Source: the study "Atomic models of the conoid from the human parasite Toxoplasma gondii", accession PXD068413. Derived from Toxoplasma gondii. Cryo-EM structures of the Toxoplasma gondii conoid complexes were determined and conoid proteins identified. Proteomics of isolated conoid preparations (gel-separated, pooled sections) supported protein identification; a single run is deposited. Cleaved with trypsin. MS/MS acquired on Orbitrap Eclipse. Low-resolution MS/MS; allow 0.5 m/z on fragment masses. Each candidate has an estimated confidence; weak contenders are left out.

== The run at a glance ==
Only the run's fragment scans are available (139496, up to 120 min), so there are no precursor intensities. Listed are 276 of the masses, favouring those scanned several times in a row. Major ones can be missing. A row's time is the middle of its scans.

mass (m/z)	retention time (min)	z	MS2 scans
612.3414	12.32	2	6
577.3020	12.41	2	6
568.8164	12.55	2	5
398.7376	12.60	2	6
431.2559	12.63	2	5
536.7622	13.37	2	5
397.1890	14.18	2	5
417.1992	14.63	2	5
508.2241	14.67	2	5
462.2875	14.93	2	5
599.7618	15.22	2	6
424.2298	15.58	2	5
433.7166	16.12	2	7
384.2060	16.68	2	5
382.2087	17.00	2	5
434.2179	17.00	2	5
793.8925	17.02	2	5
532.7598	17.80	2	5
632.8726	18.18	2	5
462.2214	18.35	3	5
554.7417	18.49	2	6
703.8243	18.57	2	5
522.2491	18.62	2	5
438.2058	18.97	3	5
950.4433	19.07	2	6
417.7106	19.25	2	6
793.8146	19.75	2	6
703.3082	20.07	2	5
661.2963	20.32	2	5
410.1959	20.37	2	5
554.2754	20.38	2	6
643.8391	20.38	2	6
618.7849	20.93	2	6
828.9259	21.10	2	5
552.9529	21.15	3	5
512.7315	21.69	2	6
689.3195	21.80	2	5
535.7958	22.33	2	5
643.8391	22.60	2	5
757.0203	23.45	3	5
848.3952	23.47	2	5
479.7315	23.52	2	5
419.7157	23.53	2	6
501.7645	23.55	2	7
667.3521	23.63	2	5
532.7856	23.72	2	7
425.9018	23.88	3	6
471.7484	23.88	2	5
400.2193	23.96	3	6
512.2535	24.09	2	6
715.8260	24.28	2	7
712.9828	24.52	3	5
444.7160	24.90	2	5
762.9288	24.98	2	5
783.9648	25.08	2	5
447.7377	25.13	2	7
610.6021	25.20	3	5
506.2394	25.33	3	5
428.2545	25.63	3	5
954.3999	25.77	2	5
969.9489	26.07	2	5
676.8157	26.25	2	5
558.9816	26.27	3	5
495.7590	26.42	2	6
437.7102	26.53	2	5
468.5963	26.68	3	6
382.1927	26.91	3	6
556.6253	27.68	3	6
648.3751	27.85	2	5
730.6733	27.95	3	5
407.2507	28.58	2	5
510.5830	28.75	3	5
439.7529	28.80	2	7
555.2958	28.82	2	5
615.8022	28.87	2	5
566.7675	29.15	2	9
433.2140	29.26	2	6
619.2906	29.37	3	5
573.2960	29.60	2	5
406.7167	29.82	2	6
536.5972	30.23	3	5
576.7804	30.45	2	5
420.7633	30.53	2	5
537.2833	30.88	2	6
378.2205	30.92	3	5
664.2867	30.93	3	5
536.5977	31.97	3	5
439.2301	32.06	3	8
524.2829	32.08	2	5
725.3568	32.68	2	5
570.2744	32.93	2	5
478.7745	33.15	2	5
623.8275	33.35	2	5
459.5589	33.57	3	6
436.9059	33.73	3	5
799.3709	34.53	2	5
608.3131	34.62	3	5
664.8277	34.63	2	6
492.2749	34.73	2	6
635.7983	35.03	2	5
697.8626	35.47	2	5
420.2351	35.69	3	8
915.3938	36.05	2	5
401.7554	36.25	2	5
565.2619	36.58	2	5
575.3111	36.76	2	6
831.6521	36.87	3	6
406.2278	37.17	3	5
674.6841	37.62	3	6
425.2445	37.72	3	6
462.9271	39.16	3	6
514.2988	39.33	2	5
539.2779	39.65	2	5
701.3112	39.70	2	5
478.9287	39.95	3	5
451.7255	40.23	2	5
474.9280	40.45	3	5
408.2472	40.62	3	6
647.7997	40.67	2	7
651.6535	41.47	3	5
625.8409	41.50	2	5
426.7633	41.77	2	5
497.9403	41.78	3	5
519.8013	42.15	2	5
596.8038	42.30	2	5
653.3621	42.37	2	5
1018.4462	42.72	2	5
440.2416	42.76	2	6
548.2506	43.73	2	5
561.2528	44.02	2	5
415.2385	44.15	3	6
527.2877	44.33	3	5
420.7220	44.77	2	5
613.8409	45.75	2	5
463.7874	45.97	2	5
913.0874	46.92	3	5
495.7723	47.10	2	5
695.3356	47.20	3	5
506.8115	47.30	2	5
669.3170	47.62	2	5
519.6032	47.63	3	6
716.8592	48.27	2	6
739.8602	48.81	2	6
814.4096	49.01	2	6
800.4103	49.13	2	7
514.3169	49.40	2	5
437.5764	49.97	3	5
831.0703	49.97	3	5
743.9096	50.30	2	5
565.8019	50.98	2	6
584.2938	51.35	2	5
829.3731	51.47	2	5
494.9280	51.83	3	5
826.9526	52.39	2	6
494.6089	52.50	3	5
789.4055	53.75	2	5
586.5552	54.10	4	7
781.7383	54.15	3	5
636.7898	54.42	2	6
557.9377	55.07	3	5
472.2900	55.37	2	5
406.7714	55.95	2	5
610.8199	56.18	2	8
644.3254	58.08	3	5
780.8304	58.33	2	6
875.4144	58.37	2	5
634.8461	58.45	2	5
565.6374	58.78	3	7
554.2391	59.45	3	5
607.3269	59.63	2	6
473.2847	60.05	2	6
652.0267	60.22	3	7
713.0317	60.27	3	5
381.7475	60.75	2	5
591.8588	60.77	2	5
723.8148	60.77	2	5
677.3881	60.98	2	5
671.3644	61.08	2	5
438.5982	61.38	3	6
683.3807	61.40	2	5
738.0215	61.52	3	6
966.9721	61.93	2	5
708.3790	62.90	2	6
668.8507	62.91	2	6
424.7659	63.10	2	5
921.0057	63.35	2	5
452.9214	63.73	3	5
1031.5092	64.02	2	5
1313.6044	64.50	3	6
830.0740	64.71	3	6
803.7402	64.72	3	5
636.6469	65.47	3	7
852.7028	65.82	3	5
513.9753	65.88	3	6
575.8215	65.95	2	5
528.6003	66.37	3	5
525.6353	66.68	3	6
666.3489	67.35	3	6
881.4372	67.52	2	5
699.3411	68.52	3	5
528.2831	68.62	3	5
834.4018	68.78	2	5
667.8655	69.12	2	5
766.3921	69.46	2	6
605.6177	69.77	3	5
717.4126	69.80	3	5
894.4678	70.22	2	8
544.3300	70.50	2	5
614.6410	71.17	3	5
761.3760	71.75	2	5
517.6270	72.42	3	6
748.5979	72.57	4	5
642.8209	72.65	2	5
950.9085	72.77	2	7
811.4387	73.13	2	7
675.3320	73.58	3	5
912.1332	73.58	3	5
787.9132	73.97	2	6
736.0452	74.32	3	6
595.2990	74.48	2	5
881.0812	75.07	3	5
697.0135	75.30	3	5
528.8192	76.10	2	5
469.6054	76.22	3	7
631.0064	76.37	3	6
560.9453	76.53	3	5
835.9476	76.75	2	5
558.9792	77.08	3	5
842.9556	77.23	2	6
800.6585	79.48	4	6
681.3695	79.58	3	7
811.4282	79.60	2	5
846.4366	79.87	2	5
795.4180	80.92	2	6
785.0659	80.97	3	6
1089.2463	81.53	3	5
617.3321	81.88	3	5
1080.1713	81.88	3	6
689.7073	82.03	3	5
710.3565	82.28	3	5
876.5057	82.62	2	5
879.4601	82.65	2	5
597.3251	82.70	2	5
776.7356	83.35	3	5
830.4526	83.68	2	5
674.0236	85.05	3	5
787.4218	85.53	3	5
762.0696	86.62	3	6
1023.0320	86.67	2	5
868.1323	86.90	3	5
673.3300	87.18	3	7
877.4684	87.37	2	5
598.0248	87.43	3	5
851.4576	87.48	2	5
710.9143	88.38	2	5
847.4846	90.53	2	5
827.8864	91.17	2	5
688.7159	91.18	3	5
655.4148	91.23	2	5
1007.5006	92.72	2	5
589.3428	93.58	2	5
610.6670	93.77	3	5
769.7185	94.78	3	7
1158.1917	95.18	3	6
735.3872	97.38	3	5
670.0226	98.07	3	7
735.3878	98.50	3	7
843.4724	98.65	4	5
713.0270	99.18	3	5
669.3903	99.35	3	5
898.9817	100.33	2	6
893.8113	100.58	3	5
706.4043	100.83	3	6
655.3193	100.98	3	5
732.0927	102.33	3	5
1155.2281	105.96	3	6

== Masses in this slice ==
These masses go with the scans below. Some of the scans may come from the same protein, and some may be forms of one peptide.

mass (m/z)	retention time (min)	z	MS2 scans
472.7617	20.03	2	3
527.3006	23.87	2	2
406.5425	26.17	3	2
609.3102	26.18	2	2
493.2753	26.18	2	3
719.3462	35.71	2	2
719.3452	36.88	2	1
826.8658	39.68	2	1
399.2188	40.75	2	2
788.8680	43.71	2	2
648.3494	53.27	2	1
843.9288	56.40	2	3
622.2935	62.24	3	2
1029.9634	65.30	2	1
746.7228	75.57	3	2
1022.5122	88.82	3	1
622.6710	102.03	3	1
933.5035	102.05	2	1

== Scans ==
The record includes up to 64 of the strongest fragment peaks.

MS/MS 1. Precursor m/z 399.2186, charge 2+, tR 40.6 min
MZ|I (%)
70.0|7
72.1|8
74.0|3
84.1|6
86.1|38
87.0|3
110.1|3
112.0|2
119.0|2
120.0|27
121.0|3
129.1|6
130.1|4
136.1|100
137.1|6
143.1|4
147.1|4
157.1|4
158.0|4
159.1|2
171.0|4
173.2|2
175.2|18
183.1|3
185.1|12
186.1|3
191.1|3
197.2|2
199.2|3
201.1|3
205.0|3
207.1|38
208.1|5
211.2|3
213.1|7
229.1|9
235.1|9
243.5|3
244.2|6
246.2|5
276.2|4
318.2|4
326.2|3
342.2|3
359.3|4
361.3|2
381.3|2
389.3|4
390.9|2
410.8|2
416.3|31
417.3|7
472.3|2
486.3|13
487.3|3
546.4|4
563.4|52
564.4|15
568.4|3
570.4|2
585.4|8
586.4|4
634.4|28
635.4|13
Sequence: YAFGLAR, confident
Protein: Cyclic nucleotide-binding domain-containing protein (TGME49_219070, S8EN17)
Labelled peaks: imm(L/I) at 86.1, imm(F) at 120.0, y1-18 at 157.1, y1 at 175.2, a2 at 207.1, y2-17 at 229.1, b2 at 235.1, y2 at 246.2, y3-17 at 342.2, y3 at 359.3, y4 at 416.3, y4+i at 417.3, y5 at 563.4, y5+i at 564.4, y6 at 634.4, y6+i at 635.4

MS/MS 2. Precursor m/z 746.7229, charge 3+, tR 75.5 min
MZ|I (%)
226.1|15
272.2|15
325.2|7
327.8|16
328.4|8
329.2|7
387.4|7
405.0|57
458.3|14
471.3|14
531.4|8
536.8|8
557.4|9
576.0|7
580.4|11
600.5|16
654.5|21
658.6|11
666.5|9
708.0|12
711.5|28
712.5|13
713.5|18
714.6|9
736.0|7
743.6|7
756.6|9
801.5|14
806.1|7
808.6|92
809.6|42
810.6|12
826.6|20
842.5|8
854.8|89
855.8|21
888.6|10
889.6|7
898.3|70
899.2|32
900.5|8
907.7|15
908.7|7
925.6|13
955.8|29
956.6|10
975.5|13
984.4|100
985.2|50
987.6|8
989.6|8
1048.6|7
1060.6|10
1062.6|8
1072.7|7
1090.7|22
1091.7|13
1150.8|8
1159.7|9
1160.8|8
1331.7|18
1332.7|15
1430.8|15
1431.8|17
Sequence: GDVGDSPVFRGEDVPGPVAVLR, confident
Protein: Cyclic nucleotide-binding domain-containing protein (TGME49_219070, S8EN17)
Labelled peaks: b3 at 272.2, y6(2+) at 327.8, y3 at 387.4, y8(2+) at 405.0, y4 at 458.3, b6 at 531.4, y5 at 557.4, y6 at 654.5, b13(2+) at 666.5, y7 at 711.5, y7+i at 712.5, y14(2+) at 756.6, y15(2+) at 806.1, y8 at 808.6, y8+i at 809.6, y16(2+) at 854.8, y17(2+) at 898.3, y9 at 907.7, y9+i at 908.7, y18(2+) at 955.8, y19(2+) at 984.4, b13 at 1331.7, b13+i at 1332.7, b14 at 1430.8

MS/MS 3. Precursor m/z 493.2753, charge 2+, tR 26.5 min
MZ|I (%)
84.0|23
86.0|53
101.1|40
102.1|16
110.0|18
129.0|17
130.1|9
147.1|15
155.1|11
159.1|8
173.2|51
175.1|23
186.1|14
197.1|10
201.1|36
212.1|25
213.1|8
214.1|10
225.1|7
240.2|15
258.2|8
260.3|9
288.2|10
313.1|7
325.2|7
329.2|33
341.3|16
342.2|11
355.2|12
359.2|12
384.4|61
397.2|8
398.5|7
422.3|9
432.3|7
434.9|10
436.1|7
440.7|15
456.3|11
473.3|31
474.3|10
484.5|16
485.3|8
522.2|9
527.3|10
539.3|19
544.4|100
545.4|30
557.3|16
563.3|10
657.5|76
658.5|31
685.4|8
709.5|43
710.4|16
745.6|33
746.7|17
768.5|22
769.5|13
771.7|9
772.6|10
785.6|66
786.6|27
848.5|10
Sequence: AEQLANALR, confident
Protein: Cyclic nucleotide-binding domain-containing protein (TGME49_219070, S8EN17)
Labelled peaks: imm(L/I) at 86.0, a2 at 173.2, y1 at 175.1, b2 at 201.1, y2 at 288.2, b3 at 329.2, y3-18 at 341.3, y3 at 359.2, y4-17 at 456.3, y4 at 473.3, y4+i at 474.3, parent-18(2+) at 484.5, y5-17 at 527.3, y5 at 544.4, y5+i at 545.4, y6 at 657.5, y6+i at 658.5, y7-17 at 768.5, y7-17+i at 769.5, y7 at 785.6, y7+i at 786.6

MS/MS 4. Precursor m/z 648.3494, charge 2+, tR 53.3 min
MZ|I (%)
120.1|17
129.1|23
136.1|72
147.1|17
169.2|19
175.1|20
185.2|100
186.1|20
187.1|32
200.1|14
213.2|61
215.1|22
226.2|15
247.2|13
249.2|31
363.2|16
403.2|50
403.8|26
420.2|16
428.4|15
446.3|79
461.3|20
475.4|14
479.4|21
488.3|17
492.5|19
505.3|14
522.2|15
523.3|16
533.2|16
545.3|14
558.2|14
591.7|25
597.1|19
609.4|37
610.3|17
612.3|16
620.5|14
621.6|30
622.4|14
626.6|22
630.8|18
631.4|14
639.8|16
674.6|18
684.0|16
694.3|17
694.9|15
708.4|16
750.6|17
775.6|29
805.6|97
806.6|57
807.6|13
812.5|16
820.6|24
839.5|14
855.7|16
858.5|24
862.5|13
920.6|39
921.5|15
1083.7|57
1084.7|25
Sequence: VLYDPVYPTTK, confident
Protein: Transmembrane protein (TGME49_265470, S8G7J3)
Labelled peaks: y1-18 at 129.1, imm(Y) at 136.1, y1 at 147.1, a2 at 185.2, b2 at 213.2, y7(2+) at 403.2, y4-18 at 428.4, y4 at 446.3, y5 at 609.4, y5+i at 610.3, y6 at 708.4, y7 at 805.6, y7+i at 806.6, y8 at 920.6, y8+i at 921.5, y9 at 1083.7, y9+i at 1084.7

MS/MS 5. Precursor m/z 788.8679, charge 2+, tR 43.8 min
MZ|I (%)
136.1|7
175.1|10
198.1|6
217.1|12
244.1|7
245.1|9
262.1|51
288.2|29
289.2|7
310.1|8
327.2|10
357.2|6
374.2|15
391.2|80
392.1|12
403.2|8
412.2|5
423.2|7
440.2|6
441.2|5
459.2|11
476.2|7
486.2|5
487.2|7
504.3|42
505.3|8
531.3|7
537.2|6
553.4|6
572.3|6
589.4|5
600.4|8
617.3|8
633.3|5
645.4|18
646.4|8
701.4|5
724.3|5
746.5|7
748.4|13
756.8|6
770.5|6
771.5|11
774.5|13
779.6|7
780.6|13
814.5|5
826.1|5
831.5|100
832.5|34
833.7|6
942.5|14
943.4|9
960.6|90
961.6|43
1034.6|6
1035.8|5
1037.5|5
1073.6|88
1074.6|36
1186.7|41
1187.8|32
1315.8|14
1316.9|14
Sequence: M[+15.9949]NELLEGENQDLR, confident
Protein: Cyclic nucleotide-binding domain-containing protein (TGME49_219070, S8EN17)
Labelled peaks: y1 at 175.1, b2-18 at 244.1, b2-17 at 245.1, b2 at 262.1, y2 at 288.2, b3-17 at 374.2, b3 at 391.2, b3+i at 392.1, y3 at 403.2, a4 at 476.2, b4-18 at 486.2, b4-17 at 487.2, b4 at 504.3, b4+i at 505.3, y4 at 531.3, y9(2+) at 537.2, a5 at 589.4, b5-17 at 600.4, b5 at 617.3, y5 at 645.4, y5+i at 646.4, b6 at 746.5, y6 at 774.5, y7-17 at 814.5, y7 at 831.5, y7+i at 832.5, y8-18 at 942.5, y8 at 960.6, y8+i at 961.6, y9 at 1073.6, y9+i at 1074.6, y10 at 1186.7, y10+i at 1187.8, y11 at 1315.8, y11+i at 1316.9

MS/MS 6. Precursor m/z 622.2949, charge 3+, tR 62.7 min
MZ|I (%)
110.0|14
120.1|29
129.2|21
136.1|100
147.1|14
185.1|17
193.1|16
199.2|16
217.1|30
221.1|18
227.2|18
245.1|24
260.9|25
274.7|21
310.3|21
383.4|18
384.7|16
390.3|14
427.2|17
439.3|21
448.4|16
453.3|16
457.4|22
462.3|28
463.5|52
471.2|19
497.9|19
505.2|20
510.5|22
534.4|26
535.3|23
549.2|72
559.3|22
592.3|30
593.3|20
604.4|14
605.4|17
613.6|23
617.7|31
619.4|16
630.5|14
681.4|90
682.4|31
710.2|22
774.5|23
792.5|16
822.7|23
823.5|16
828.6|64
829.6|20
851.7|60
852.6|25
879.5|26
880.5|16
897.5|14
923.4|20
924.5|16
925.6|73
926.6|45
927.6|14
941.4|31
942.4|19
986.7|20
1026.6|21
Sequence: YGPELAHAFSSLSDENK, confident
Protein: Cyclic nucleotide-binding domain-containing protein (TGME49_219070, S8EN17)
Labelled peaks: imm(H) at 110.0, imm(F) at 120.1, y1-18 at 129.2, imm(Y) at 136.1, y1 at 147.1, a2 at 193.1, b2 at 221.1, b7(2+) at 384.7, y3 at 390.3, y4 at 505.2, y10(2+) or y15(3+) at 549.2, y5 at 592.3, y11(2+) at 617.7, y13(2+) at 710.2, y14(2+) at 774.5, y7 at 792.5, y16(2+) at 851.7, y8 at 879.5, y8+i at 880.5, b9 at 986.7, y9 at 1026.6

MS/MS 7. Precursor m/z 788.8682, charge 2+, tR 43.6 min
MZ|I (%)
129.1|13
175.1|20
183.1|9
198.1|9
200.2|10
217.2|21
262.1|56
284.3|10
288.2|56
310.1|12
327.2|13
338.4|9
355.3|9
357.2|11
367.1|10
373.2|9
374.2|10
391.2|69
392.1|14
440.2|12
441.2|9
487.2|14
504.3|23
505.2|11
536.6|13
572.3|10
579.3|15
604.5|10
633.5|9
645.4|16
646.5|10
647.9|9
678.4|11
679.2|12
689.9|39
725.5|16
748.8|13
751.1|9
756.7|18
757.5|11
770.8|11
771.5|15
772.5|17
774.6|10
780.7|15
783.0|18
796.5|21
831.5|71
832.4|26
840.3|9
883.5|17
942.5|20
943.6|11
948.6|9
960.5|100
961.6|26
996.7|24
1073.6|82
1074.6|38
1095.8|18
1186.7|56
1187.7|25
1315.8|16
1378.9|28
Same precursor as scan 5 and at about the same time. Recurring here: that scan's y2, y5, y6, y7, y8, y9, y10 and y11.
Sequence: M[+15.9949]NELLEGENQDLR, confident
Protein: Cyclic nucleotide-binding domain-containing protein (TGME49_219070, S8EN17)
Labelled peaks: y1 at 175.1, b2 at 262.1, y2 at 288.2, b3-18 at 373.2, b3-17 at 374.2, b3 at 391.2, b3+i at 392.1, b4-17 at 487.2, b4 at 504.3, y5 at 645.4, y6 at 774.6, y7 at 831.5, y7+i at 832.4, y8-18 at 942.5, y8-18+i at 943.6, y8 at 960.5, y8+i at 961.6, y9 at 1073.6, y9+i at 1074.6, y10 at 1186.7, y10+i at 1187.7, y11 at 1315.8

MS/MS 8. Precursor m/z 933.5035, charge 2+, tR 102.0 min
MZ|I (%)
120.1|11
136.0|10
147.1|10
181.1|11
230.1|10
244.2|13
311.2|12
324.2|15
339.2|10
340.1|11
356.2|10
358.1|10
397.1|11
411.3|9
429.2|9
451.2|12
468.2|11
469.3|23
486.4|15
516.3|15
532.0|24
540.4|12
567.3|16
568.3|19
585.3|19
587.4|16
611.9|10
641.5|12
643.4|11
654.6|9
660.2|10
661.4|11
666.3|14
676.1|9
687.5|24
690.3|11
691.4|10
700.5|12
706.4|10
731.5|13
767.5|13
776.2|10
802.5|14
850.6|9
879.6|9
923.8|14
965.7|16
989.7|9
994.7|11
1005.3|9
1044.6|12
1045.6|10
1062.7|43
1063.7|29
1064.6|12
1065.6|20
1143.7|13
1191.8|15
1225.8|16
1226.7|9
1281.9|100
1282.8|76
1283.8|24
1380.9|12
Sequence: GGDQGAVPEEILLALAGQK, probable
Protein: Zinc finger PHD-type domain-containing protein (TGME49_271740, S8F4U4)
Labelled peaks: y1 at 147.1, b3 at 230.1, b4-18 at 340.1, b4 at 358.1, b5-18 at 397.1, b6-18 at 468.2, b6-17 at 469.3, b6 at 486.4, y5 at 516.3, b7-18 at 567.3, b7-17 at 568.3, b7 at 585.3, y6 at 587.4, y12(2+) at 641.5, y7 at 700.5, y12 at 1281.9, y12+i at 1282.8, y13 at 1380.9

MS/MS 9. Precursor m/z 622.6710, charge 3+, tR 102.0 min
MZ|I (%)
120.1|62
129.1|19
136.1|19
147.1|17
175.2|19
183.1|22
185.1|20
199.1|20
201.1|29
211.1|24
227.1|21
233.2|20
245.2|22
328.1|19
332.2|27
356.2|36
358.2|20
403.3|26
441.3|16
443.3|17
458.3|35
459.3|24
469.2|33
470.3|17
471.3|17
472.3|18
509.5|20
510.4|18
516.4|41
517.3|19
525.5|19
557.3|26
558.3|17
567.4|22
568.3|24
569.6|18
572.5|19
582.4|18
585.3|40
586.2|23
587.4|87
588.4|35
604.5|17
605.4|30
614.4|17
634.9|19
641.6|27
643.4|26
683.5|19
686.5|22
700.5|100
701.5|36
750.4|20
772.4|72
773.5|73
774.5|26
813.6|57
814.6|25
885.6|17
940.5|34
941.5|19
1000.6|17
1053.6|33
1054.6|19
Same neutral mass as scan 8, in a different charge state and at about the same time. The peaks in common include scan 8's b4, b7, y1, y5, y6, y7 and y12(2+).
Sequence: GGDQGAVPEEILLALAGQK, confident
Protein: Zinc finger PHD-type domain-containing protein (TGME49_271740, S8F4U4)
Labelled peaks: y1 at 147.1, y3 at 332.2, b4 at 358.2, y4 at 403.3, b6-17 at 469.2, y5 at 516.4, y5+i at 517.3, a7 at 557.3, b7-18 at 567.4, b7-17 at 568.3, b7 at 585.3, y6 at 587.4, y6+i at 588.4, y12(2+) at 641.6, y7-17 at 683.5, y7 at 700.5, y7+i at 701.5, y8 at 813.6, y8+i at 814.6, b10 at 940.5, b10+i at 941.5, b11 at 1053.6, b11+i at 1054.6

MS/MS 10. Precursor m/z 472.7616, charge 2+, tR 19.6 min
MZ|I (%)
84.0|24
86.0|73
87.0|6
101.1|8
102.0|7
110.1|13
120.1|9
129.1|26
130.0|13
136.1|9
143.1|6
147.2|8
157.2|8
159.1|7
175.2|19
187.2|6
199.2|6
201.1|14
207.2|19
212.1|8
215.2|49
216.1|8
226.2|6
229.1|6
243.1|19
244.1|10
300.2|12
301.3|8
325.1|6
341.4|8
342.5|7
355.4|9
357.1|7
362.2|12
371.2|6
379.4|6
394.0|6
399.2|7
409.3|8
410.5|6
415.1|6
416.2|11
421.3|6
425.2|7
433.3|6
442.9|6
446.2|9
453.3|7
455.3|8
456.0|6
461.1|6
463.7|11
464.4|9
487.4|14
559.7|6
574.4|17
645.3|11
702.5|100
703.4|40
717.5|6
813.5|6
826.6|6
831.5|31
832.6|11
Sequence: LEGASALQR, confident
Protein: Transmembrane protein (TGME49_265470, S8G7J3)
Labelled peaks: y1-18 at 157.2, y1 at 175.2, a2 at 215.2, b2 at 243.1, b3 at 300.2, b4 at 371.2, parent-18(2+) at 463.7, y4 at 487.4, y5 at 574.4, y6 at 645.3, y7 at 702.5, y7+i at 703.4, y8-18 at 813.5, y8 at 831.5, y8+i at 832.6

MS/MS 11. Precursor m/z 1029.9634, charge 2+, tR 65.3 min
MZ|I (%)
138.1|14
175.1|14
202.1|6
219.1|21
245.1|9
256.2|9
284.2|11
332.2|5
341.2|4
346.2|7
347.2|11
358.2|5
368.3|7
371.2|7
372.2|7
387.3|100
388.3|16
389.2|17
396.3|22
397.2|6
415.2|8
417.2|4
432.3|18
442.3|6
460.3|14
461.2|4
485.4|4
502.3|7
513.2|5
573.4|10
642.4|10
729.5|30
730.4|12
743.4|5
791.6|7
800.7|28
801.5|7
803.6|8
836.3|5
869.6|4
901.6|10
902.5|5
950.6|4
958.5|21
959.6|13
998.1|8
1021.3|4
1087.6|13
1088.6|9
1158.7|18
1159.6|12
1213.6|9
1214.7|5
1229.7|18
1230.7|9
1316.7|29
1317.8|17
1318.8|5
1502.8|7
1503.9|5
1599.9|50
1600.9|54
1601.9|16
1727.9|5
Sequence: AM[+15.9949]LGAPWSAAEGGDGVADPDR, confident
Protein: Cyclic nucleotide-binding domain-containing protein (TGME49_219070, S8EN17)
Labelled peaks: y1 at 175.1, b2 at 219.1, b3 at 332.2, b4-18 at 371.2, y3 at 387.3, y3+i at 388.3, b4 at 389.2, a5 at 432.3, b5-18 at 442.3, b5 at 460.3, b5+i at 461.2, y4-17 at 485.4, y4 at 502.3, y5 at 573.4, y7 at 729.5, y7+i at 730.4, b7 at 743.4, y16-18(2+) at 791.6, y16(2+) at 800.7, y17(2+) at 836.3, y9 or b9 at 901.6, y10 at 958.5, y10+i at 959.6, parent-18(2+) at 1021.3, y11 at 1087.6, y11+i at 1088.6, y12 or b12 at 1158.7, y13 at 1229.7, y13+i at 1230.7, y14 at 1316.7, y14+i at 1317.8, y15 at 1502.8, y15+i at 1503.9, y16 at 1599.9, y16+i at 1600.9, y18 at 1727.9

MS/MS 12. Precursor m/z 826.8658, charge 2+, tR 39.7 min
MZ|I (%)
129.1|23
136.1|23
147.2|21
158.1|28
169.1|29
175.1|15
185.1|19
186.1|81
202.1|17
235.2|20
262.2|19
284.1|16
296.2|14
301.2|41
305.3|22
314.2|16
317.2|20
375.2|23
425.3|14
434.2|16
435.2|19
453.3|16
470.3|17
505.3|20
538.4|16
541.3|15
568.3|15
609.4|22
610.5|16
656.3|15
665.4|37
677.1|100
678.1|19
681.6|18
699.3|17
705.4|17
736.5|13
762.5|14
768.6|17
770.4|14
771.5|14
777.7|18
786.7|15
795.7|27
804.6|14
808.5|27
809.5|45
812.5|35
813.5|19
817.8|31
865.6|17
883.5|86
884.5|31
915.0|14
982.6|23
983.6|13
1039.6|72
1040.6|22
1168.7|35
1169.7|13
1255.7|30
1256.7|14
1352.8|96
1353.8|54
Sequence: NADPSEGVAFC[+57.0215]AESAK, confident
Protein: Transmembrane protein (TGME49_265470, S8G7J3)
Labelled peaks: y1 at 147.2, a2 at 158.1, b2-17 at 169.1, b2 at 186.1, b3-17 at 284.1, b3 at 301.2, y3 at 305.3, y4 at 434.2, y5 at 505.3, y6 at 665.4, y13(2+) at 677.1, b8 at 770.4, y7 at 812.5, y7+i at 813.5, parent-18(2+) at 817.8, y8 at 883.5, y8+i at 884.5, y9 at 982.6, y9+i at 983.6, y10 at 1039.6, y10+i at 1040.6, y11 at 1168.7, y11+i at 1169.7, y12 at 1255.7, y12+i at 1256.7, y13 at 1352.8, y13+i at 1353.8

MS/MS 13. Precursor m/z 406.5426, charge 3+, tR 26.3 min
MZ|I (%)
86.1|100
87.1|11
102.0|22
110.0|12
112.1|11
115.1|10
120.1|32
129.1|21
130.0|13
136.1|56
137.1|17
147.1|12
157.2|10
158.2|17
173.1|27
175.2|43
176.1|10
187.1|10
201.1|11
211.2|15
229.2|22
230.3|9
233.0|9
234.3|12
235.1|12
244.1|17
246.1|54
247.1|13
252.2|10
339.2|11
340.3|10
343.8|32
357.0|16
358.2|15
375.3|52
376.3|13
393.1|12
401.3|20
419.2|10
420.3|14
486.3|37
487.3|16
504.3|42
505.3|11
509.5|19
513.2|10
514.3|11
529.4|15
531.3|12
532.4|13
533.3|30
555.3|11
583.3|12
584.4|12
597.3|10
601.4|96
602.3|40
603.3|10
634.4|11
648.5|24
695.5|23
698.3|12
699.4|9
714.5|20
Sequence: SLREDLEEAR, confident
Protein: Cyclic nucleotide-binding domain-containing protein (TGME49_219070, S8EN17)
Labelled peaks: imm(L/I) at 86.1, a2 at 173.1, y1 at 175.2, b2 at 201.1, y2 at 246.1, b3-18 at 339.2, y3 at 375.3, y3+i at 376.3, b4 at 486.3, b4+i at 487.3, y4 at 504.3, y4+i at 505.3, y8(2+) at 509.5, b5 at 601.4, b5+i at 602.3, b6 at 714.5

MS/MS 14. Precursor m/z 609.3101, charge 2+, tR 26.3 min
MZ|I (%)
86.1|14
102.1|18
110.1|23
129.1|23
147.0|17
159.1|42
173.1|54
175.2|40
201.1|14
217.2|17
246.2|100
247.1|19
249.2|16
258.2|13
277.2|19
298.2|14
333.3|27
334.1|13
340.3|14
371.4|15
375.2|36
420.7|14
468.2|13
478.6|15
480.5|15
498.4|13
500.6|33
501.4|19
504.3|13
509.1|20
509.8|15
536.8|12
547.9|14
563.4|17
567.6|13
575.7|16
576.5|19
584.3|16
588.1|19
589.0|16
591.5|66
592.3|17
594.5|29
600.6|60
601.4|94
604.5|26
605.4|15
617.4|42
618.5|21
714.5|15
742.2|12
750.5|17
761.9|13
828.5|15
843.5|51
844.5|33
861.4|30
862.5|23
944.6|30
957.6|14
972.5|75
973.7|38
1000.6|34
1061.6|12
Same neutral mass as scan 13, at another charge and at about the same time. Shared peaks include scan 13's b2, b5, b6, y1, y2, y3 and y4.
Sequence: SLREDLEEAR, confident
Protein: Cyclic nucleotide-binding domain-containing protein (TGME49_219070, S8EN17)
Labelled peaks: imm(L/I) at 86.1, a2 at 173.1, y1 at 175.2, b2 at 201.1, y2 at 246.2, b3-17 at 340.3, y3 at 375.2, y4 at 504.3, b5-17 at 584.3, parent-18(2+) at 600.6, b5 at 601.4, y5 at 617.4, y5+i at 618.5, b6 at 714.5, b7 at 843.5, b7+i at 844.5, y7 at 861.4, b8 at 972.5, b8+i at 973.7

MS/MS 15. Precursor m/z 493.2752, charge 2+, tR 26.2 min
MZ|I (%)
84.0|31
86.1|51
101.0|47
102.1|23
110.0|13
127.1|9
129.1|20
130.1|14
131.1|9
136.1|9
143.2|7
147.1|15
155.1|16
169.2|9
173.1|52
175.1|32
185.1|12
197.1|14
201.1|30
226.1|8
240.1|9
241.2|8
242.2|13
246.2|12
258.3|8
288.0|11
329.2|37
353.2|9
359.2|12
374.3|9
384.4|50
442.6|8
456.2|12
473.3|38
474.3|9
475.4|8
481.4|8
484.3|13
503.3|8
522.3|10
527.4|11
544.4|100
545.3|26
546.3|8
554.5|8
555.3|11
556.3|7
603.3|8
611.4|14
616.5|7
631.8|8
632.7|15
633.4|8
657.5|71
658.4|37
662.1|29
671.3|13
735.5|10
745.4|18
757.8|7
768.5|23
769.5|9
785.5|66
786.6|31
The same precursor as scan 3 and at about the same time. Shared peaks include scan 3's b2, b3, y1, y3, y4, y5, y6 and y7.
Sequence: AEQLANALR, confident
Protein: Cyclic nucleotide-binding domain-containing protein (TGME49_219070, S8EN17)
Labelled peaks: imm(L/I) at 86.1, a2 at 173.1, y1 at 175.1, b2 at 201.1, b3 at 329.2, y3 at 359.2, y4 at 473.3, y4+i at 474.3, parent-18(2+) at 484.3, y5 at 544.4, y5+i at 545.3, y6 at 657.5, y6+i at 658.4, y7 at 785.5, y7+i at 786.6

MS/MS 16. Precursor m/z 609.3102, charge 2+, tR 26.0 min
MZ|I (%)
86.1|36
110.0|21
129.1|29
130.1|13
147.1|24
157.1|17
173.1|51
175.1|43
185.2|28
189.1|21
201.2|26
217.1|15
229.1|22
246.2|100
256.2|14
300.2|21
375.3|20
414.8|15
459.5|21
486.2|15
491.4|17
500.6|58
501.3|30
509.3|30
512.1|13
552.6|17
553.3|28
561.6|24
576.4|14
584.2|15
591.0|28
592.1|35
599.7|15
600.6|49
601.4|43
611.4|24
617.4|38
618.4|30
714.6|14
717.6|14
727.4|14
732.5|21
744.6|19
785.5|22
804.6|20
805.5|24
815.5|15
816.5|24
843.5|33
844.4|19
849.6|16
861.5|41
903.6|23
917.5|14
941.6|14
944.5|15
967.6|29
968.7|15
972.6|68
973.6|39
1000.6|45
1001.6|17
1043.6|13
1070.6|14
The same neutral mass as scan 13, in a different charge state and at about the same time. Recurring here: scan 13's b2, b6, y1, y2, y3 and y8(2+).
Sequence: SLREDLEEAR, confident
Protein: Cyclic nucleotide-binding domain-containing protein (TGME49_219070, S8EN17)
Labelled peaks: imm(L/I) at 86.1, y1-18 at 157.1, a2 at 173.1, y1 at 175.1, b2 at 201.2, y2 at 246.2, y3 at 375.3, y8(2+) at 509.3, parent-18(2+) at 600.6, y5 at 617.4, b6 at 714.6, y6 at 732.5, a7 at 815.5, b7 at 843.5, y7 at 861.5, a8 at 944.5, b8 at 972.6, b8+i at 973.6, y8-17 at 1000.6, y8-17+i at 1001.6, b9 at 1043.6

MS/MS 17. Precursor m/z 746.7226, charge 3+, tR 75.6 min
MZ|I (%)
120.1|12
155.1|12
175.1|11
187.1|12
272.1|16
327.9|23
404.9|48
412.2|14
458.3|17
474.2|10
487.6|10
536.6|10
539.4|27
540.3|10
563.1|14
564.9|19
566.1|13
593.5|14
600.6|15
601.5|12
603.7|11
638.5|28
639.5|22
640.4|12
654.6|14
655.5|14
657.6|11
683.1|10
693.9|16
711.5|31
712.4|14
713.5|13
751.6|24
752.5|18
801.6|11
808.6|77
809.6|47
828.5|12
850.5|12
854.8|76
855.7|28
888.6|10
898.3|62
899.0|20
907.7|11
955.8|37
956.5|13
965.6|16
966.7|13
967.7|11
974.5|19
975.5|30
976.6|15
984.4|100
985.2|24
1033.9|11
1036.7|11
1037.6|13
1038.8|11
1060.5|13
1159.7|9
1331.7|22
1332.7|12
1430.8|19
The same precursor as scan 2 and at about the same time. Recurring here: scan 2's y7, y8, y8(2+), y9, y16(2+), y17(2+), y18(2+) and y19(2+).
Sequence: GDVGDSPVFRGEDVPGPVAVLR, confident
Protein: Cyclic nucleotide-binding domain-containing protein (TGME49_219070, S8EN17)
Labelled peaks: imm(F) at 120.1, b2-18 at 155.1, y1 at 175.1, b3 at 272.1, y6(2+) at 327.9, y8(2+) at 404.9, y4 at 458.3, y5-18 at 539.4, y5-18+i at 540.3, y6 at 654.6, b13-18(2+) at 657.6, y13(2+) at 683.1, y7 at 711.5, y7+i at 712.4, y8 at 808.6, y8+i at 809.6, y16(2+) at 854.8, y17(2+) at 898.3, y9 at 907.7, y18(2+) at 955.8, y19(2+) at 984.4, y20(2+) at 1033.9, b13 at 1331.7, b13+i at 1332.7, b14 at 1430.8

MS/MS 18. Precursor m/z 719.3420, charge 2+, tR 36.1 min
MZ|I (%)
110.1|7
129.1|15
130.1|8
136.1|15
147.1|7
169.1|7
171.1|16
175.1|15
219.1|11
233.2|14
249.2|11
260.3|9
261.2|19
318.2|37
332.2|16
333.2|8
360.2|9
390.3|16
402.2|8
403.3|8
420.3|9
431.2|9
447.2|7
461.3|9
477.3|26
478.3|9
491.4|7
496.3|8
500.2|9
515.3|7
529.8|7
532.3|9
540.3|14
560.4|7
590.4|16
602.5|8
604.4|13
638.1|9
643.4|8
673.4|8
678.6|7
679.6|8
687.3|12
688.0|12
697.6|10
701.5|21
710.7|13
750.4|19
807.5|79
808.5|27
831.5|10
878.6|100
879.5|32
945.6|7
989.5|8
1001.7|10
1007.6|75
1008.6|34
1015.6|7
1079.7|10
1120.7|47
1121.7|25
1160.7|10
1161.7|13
Sequence: VAM[+15.9949]LEAGC[+57.0215]LGSSAR, confident
Protein: Cyclic nucleotide-binding domain-containing protein (TGME49_219070, S8EN17)
Labelled peaks: b2 at 171.1, y1 at 175.1, b3 at 318.2, y4-18 at 402.2, a4 at 403.3, y4 at 420.3, b4 at 431.2, y5 at 477.3, y5+i at 478.3, a5 at 532.3, b5 at 560.4, y6 at 590.4, parent-18(2+) at 710.7, y7 at 750.4, y8 at 807.5, y8+i at 808.5, y9 at 878.6, y9+i at 879.5, y10-18 at 989.5, y10 at 1007.6, y10+i at 1008.6, y11 at 1120.7, y11+i at 1121.7

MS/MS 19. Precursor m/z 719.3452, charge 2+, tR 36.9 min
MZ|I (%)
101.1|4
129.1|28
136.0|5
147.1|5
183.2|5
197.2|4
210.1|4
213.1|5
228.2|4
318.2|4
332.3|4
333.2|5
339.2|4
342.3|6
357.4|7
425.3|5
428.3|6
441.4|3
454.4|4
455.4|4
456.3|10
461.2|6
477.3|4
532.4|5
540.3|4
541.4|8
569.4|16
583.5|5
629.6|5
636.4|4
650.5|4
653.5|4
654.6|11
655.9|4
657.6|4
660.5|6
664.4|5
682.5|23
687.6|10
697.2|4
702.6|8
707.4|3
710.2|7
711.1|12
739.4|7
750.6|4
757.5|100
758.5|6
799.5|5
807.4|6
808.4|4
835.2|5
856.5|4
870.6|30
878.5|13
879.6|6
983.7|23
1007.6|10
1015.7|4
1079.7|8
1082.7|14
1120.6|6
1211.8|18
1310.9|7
The same precursor as scan 18. Shared peaks include scan 18's b3, y5, y7, y8, y9, y10 and y11.
Sequence: VAM[+15.9949]LEAGC[+57.0215]LGSSAR, probable
Protein: Cyclic nucleotide-binding domain-containing protein (TGME49_219070, S8EN17)
Labelled peaks: y2-18 at 228.2, b3 at 318.2, y3 at 333.2, y5 at 477.3, a5 at 532.4, a7 at 660.5, y7 at 750.6, y8 at 807.4, y8+i at 808.4, y9 at 878.5, y9+i at 879.6, y10 at 1007.6, y11 at 1120.6

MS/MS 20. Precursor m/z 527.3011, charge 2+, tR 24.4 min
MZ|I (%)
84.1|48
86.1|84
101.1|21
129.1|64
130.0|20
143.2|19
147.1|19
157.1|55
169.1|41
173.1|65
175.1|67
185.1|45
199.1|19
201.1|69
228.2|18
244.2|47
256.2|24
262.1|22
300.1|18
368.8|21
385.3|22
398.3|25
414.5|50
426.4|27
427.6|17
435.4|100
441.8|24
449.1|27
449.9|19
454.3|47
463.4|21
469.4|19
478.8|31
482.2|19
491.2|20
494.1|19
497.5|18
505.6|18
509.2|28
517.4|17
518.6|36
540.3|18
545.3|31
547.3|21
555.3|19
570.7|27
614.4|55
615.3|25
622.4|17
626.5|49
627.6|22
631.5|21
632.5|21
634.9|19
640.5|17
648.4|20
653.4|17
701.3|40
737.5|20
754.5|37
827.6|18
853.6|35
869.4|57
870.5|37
Sequence: AEVQATPLPK, confident
Protein: Zinc finger PHD-type domain-containing protein (TGME49_271740, S8F4U4)
Labelled peaks: imm(L/I) at 86.1, y1-18 at 129.1, y1 at 147.1, a2 at 173.1, b2 at 201.1, y2 at 244.2, b3 at 300.1, y4 at 454.3, b5-17 at 482.2, parent-18(2+) at 518.6, y5 at 555.3, y6 at 626.5, y6+i at 627.6, y7-17 at 737.5, y7 at 754.5, y8 at 853.6

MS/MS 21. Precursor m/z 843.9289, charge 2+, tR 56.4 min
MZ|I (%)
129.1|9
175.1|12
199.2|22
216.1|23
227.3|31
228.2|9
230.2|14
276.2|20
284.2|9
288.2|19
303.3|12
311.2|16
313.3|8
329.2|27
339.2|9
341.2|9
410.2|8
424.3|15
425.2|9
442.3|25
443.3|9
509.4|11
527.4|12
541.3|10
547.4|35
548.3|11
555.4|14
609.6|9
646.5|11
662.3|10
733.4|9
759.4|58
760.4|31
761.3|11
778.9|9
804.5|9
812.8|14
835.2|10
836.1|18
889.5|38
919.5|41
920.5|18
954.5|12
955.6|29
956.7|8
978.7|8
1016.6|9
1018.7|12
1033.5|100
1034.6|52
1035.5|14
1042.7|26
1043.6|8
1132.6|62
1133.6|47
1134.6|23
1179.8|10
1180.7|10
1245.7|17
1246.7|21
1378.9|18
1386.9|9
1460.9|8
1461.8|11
Sequence: LLSQLVNC[+57.0215]PDAAETR, confident
Protein: Cyclic nucleotide-binding domain-containing protein (TGME49_219070, S8EN17)
Labelled peaks: y1 at 175.1, a2 at 199.2, b2 at 227.3, y2 at 276.2, b4-18 at 424.3, b4 at 442.3, b4+i at 443.3, a5 at 527.4, y5 at 547.4, y5+i at 548.3, b5 at 555.4, y6 at 662.3, y7 at 759.4, y7+i at 760.4, parent-18(2+) at 835.2, y8 at 919.5, y8+i at 920.5, y9 at 1033.5, y9+i at 1034.6, y10 at 1132.6, y10+i at 1133.6, y11 at 1245.7, y13 at 1460.9

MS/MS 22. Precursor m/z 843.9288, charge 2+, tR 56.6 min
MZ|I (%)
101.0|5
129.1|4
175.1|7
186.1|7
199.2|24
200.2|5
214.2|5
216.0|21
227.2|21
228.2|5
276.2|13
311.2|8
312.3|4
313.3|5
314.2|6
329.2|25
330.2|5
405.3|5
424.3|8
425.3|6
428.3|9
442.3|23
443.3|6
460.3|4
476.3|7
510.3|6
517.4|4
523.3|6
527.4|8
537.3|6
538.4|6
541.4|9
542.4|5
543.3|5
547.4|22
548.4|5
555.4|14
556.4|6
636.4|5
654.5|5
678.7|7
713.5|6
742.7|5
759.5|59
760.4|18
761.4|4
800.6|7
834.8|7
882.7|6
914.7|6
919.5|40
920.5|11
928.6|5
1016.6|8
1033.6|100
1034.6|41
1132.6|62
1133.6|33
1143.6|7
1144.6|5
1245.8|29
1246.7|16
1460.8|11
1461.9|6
Same precursor as scan 21 and at about the same time. Recurring here: that scan's y2, y5, y7, y8, y9, y10, y11 and y13.
Sequence: LLSQLVNC[+57.0215]PDAAETR, confident
Protein: Cyclic nucleotide-binding domain-containing protein (TGME49_219070, S8EN17)
Labelled peaks: y1 at 175.1, a2 at 199.2, b2 at 227.2, y2 at 276.2, b3 at 314.2, y3 at 405.3, b4-18 at 424.3, b4 at 442.3, b4+i at 443.3, y8(2+) at 460.3, y4 at 476.3, y9(2+) at 517.4, a5 at 527.4, b5-18 at 537.3, b5-17 at 538.4, y5 at 547.4, y5+i at 548.4, b5 at 555.4, b5+i at 556.4, b6-18 at 636.4, b6 at 654.5, y7 at 759.5, y7+i at 760.4, y8 at 919.5, y8+i at 920.5, b8 at 928.6, y9-17 at 1016.6, y9 at 1033.6, y9+i at 1034.6, y10 at 1132.6, y10+i at 1133.6, y11 at 1245.8, y11+i at 1246.7, y13 at 1460.8, y13+i at 1461.9

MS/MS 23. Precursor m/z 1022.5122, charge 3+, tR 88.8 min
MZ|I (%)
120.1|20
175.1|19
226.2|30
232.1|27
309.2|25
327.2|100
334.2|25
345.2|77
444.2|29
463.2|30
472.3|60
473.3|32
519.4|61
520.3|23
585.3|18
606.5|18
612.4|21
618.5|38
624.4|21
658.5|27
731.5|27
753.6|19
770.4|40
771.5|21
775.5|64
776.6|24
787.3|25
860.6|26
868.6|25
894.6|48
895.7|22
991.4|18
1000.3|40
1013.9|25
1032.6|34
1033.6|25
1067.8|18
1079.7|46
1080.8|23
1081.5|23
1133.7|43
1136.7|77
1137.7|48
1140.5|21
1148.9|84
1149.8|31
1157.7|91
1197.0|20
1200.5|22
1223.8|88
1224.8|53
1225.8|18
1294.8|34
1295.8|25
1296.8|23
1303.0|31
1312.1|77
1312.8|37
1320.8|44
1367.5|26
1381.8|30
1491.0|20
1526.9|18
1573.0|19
Sequence: ESQVPQTPLSPFQTGSSASGGGAYLVSSLGR, confident
Protein: Transmembrane protein (TGME49_265470, S8G7J3)
Labelled peaks: imm(F) at 120.1, y1 at 175.1, y2 at 232.1, b3-18 at 327.2, b3 at 345.2, b4 at 444.2, y5 at 519.4, y5+i at 520.3, y13(2+) at 612.4, y6 at 618.5, y7 at 731.5, b7 at 770.4, b7+i at 771.5, y8 at 894.6, y8+i at 895.7, y21(2+) at 1000.3, b21-18(2+) at 1013.9, b10 at 1067.8, y11 at 1079.7, y11+i at 1080.8, y12 at 1136.7, y12+i at 1137.7, y24(2+) at 1148.9, y13 at 1223.8, y14 at 1294.8, y14+i at 1295.8, y27(2+) at 1312.1, y15 at 1381.8

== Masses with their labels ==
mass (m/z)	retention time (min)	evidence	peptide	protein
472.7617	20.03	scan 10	LEGASALQR	Transmembrane protein (S8G7J3)
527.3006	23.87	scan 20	AEVQATPLPK	Zinc finger PHD-type domain-containing protein (S8F4U4)
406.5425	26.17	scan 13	SLREDLEEAR	Cyclic nucleotide-binding domain-containing protein (S8EN17)
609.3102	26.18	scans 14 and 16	SLREDLEEAR	Cyclic nucleotide-binding domain-containing protein (S8EN17)
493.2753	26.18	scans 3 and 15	AEQLANALR	Cyclic nucleotide-binding domain-containing protein (S8EN17)
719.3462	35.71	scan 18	VAM[+15.9949]LEAGC[+57.0215]LGSSAR	Cyclic nucleotide-binding domain-containing protein (S8EN17)
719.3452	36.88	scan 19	VAM[+15.9949]LEAGC[+57.0215]LGSSAR	Cyclic nucleotide-binding domain-containing protein (S8EN17)
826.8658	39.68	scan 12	NADPSEGVAFC[+57.0215]AESAK	Transmembrane protein (S8G7J3)
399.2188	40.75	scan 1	YAFGLAR	Cyclic nucleotide-binding domain-containing protein (S8EN17)
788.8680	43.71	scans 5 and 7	M[+15.9949]NELLEGENQDLR	Cyclic nucleotide-binding domain-containing protein (S8EN17)
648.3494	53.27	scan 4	VLYDPVYPTTK	Transmembrane protein (S8G7J3)
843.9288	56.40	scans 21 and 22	LLSQLVNC[+57.0215]PDAAETR	Cyclic nucleotide-binding domain-containing protein (S8EN17)
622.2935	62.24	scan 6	YGPELAHAFSSLSDENK	Cyclic nucleotide-binding domain-containing protein (S8EN17)
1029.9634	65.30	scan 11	AM[+15.9949]LGAPWSAAEGGDGVADPDR	Cyclic nucleotide-binding domain-containing protein (S8EN17)
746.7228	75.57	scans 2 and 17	GDVGDSPVFRGEDVPGPVAVLR	Cyclic nucleotide-binding domain-containing protein (S8EN17)
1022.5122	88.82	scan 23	ESQVPQTPLSPFQTGSSASGGGAYLVSSLGR	Transmembrane protein (S8G7J3)
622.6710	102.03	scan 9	GGDQGAVPEEILLALAGQK	Zinc finger PHD-type domain-containing protein (S8F4U4)
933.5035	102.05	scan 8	GGDQGAVPEEILLALAGQK	Zinc finger PHD-type domain-containing protein (S8F4U4)

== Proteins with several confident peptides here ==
- Scans 1, 2, 3, 5, 6, 7, 11, 13, 14, 15, 16, 17, 18, 19, 21 and 22: 9 peptides of Cyclic nucleotide-binding domain-containing protein (TGME49_219070, S8EN17). These scans cover residues 5-25, 30-39, 48-60, 63-77, 83-99, 119-127, 134-140 and 151-186 of its 2720 residues.
- Scans 4, 10, 12 and 23: 4 peptides of Transmembrane protein (TGME49_265470, S8G7J3). These scans cover residues 96-106, 134-142, 152-182 and 270-285 of its 390 residues.
- Scans 8, 9 and 20: 2 peptides of Zinc finger PHD-type domain-containing protein (TGME49_271740, S8F4U4). These scans cover residues 283-301 and 737-746 of its 1984 residues.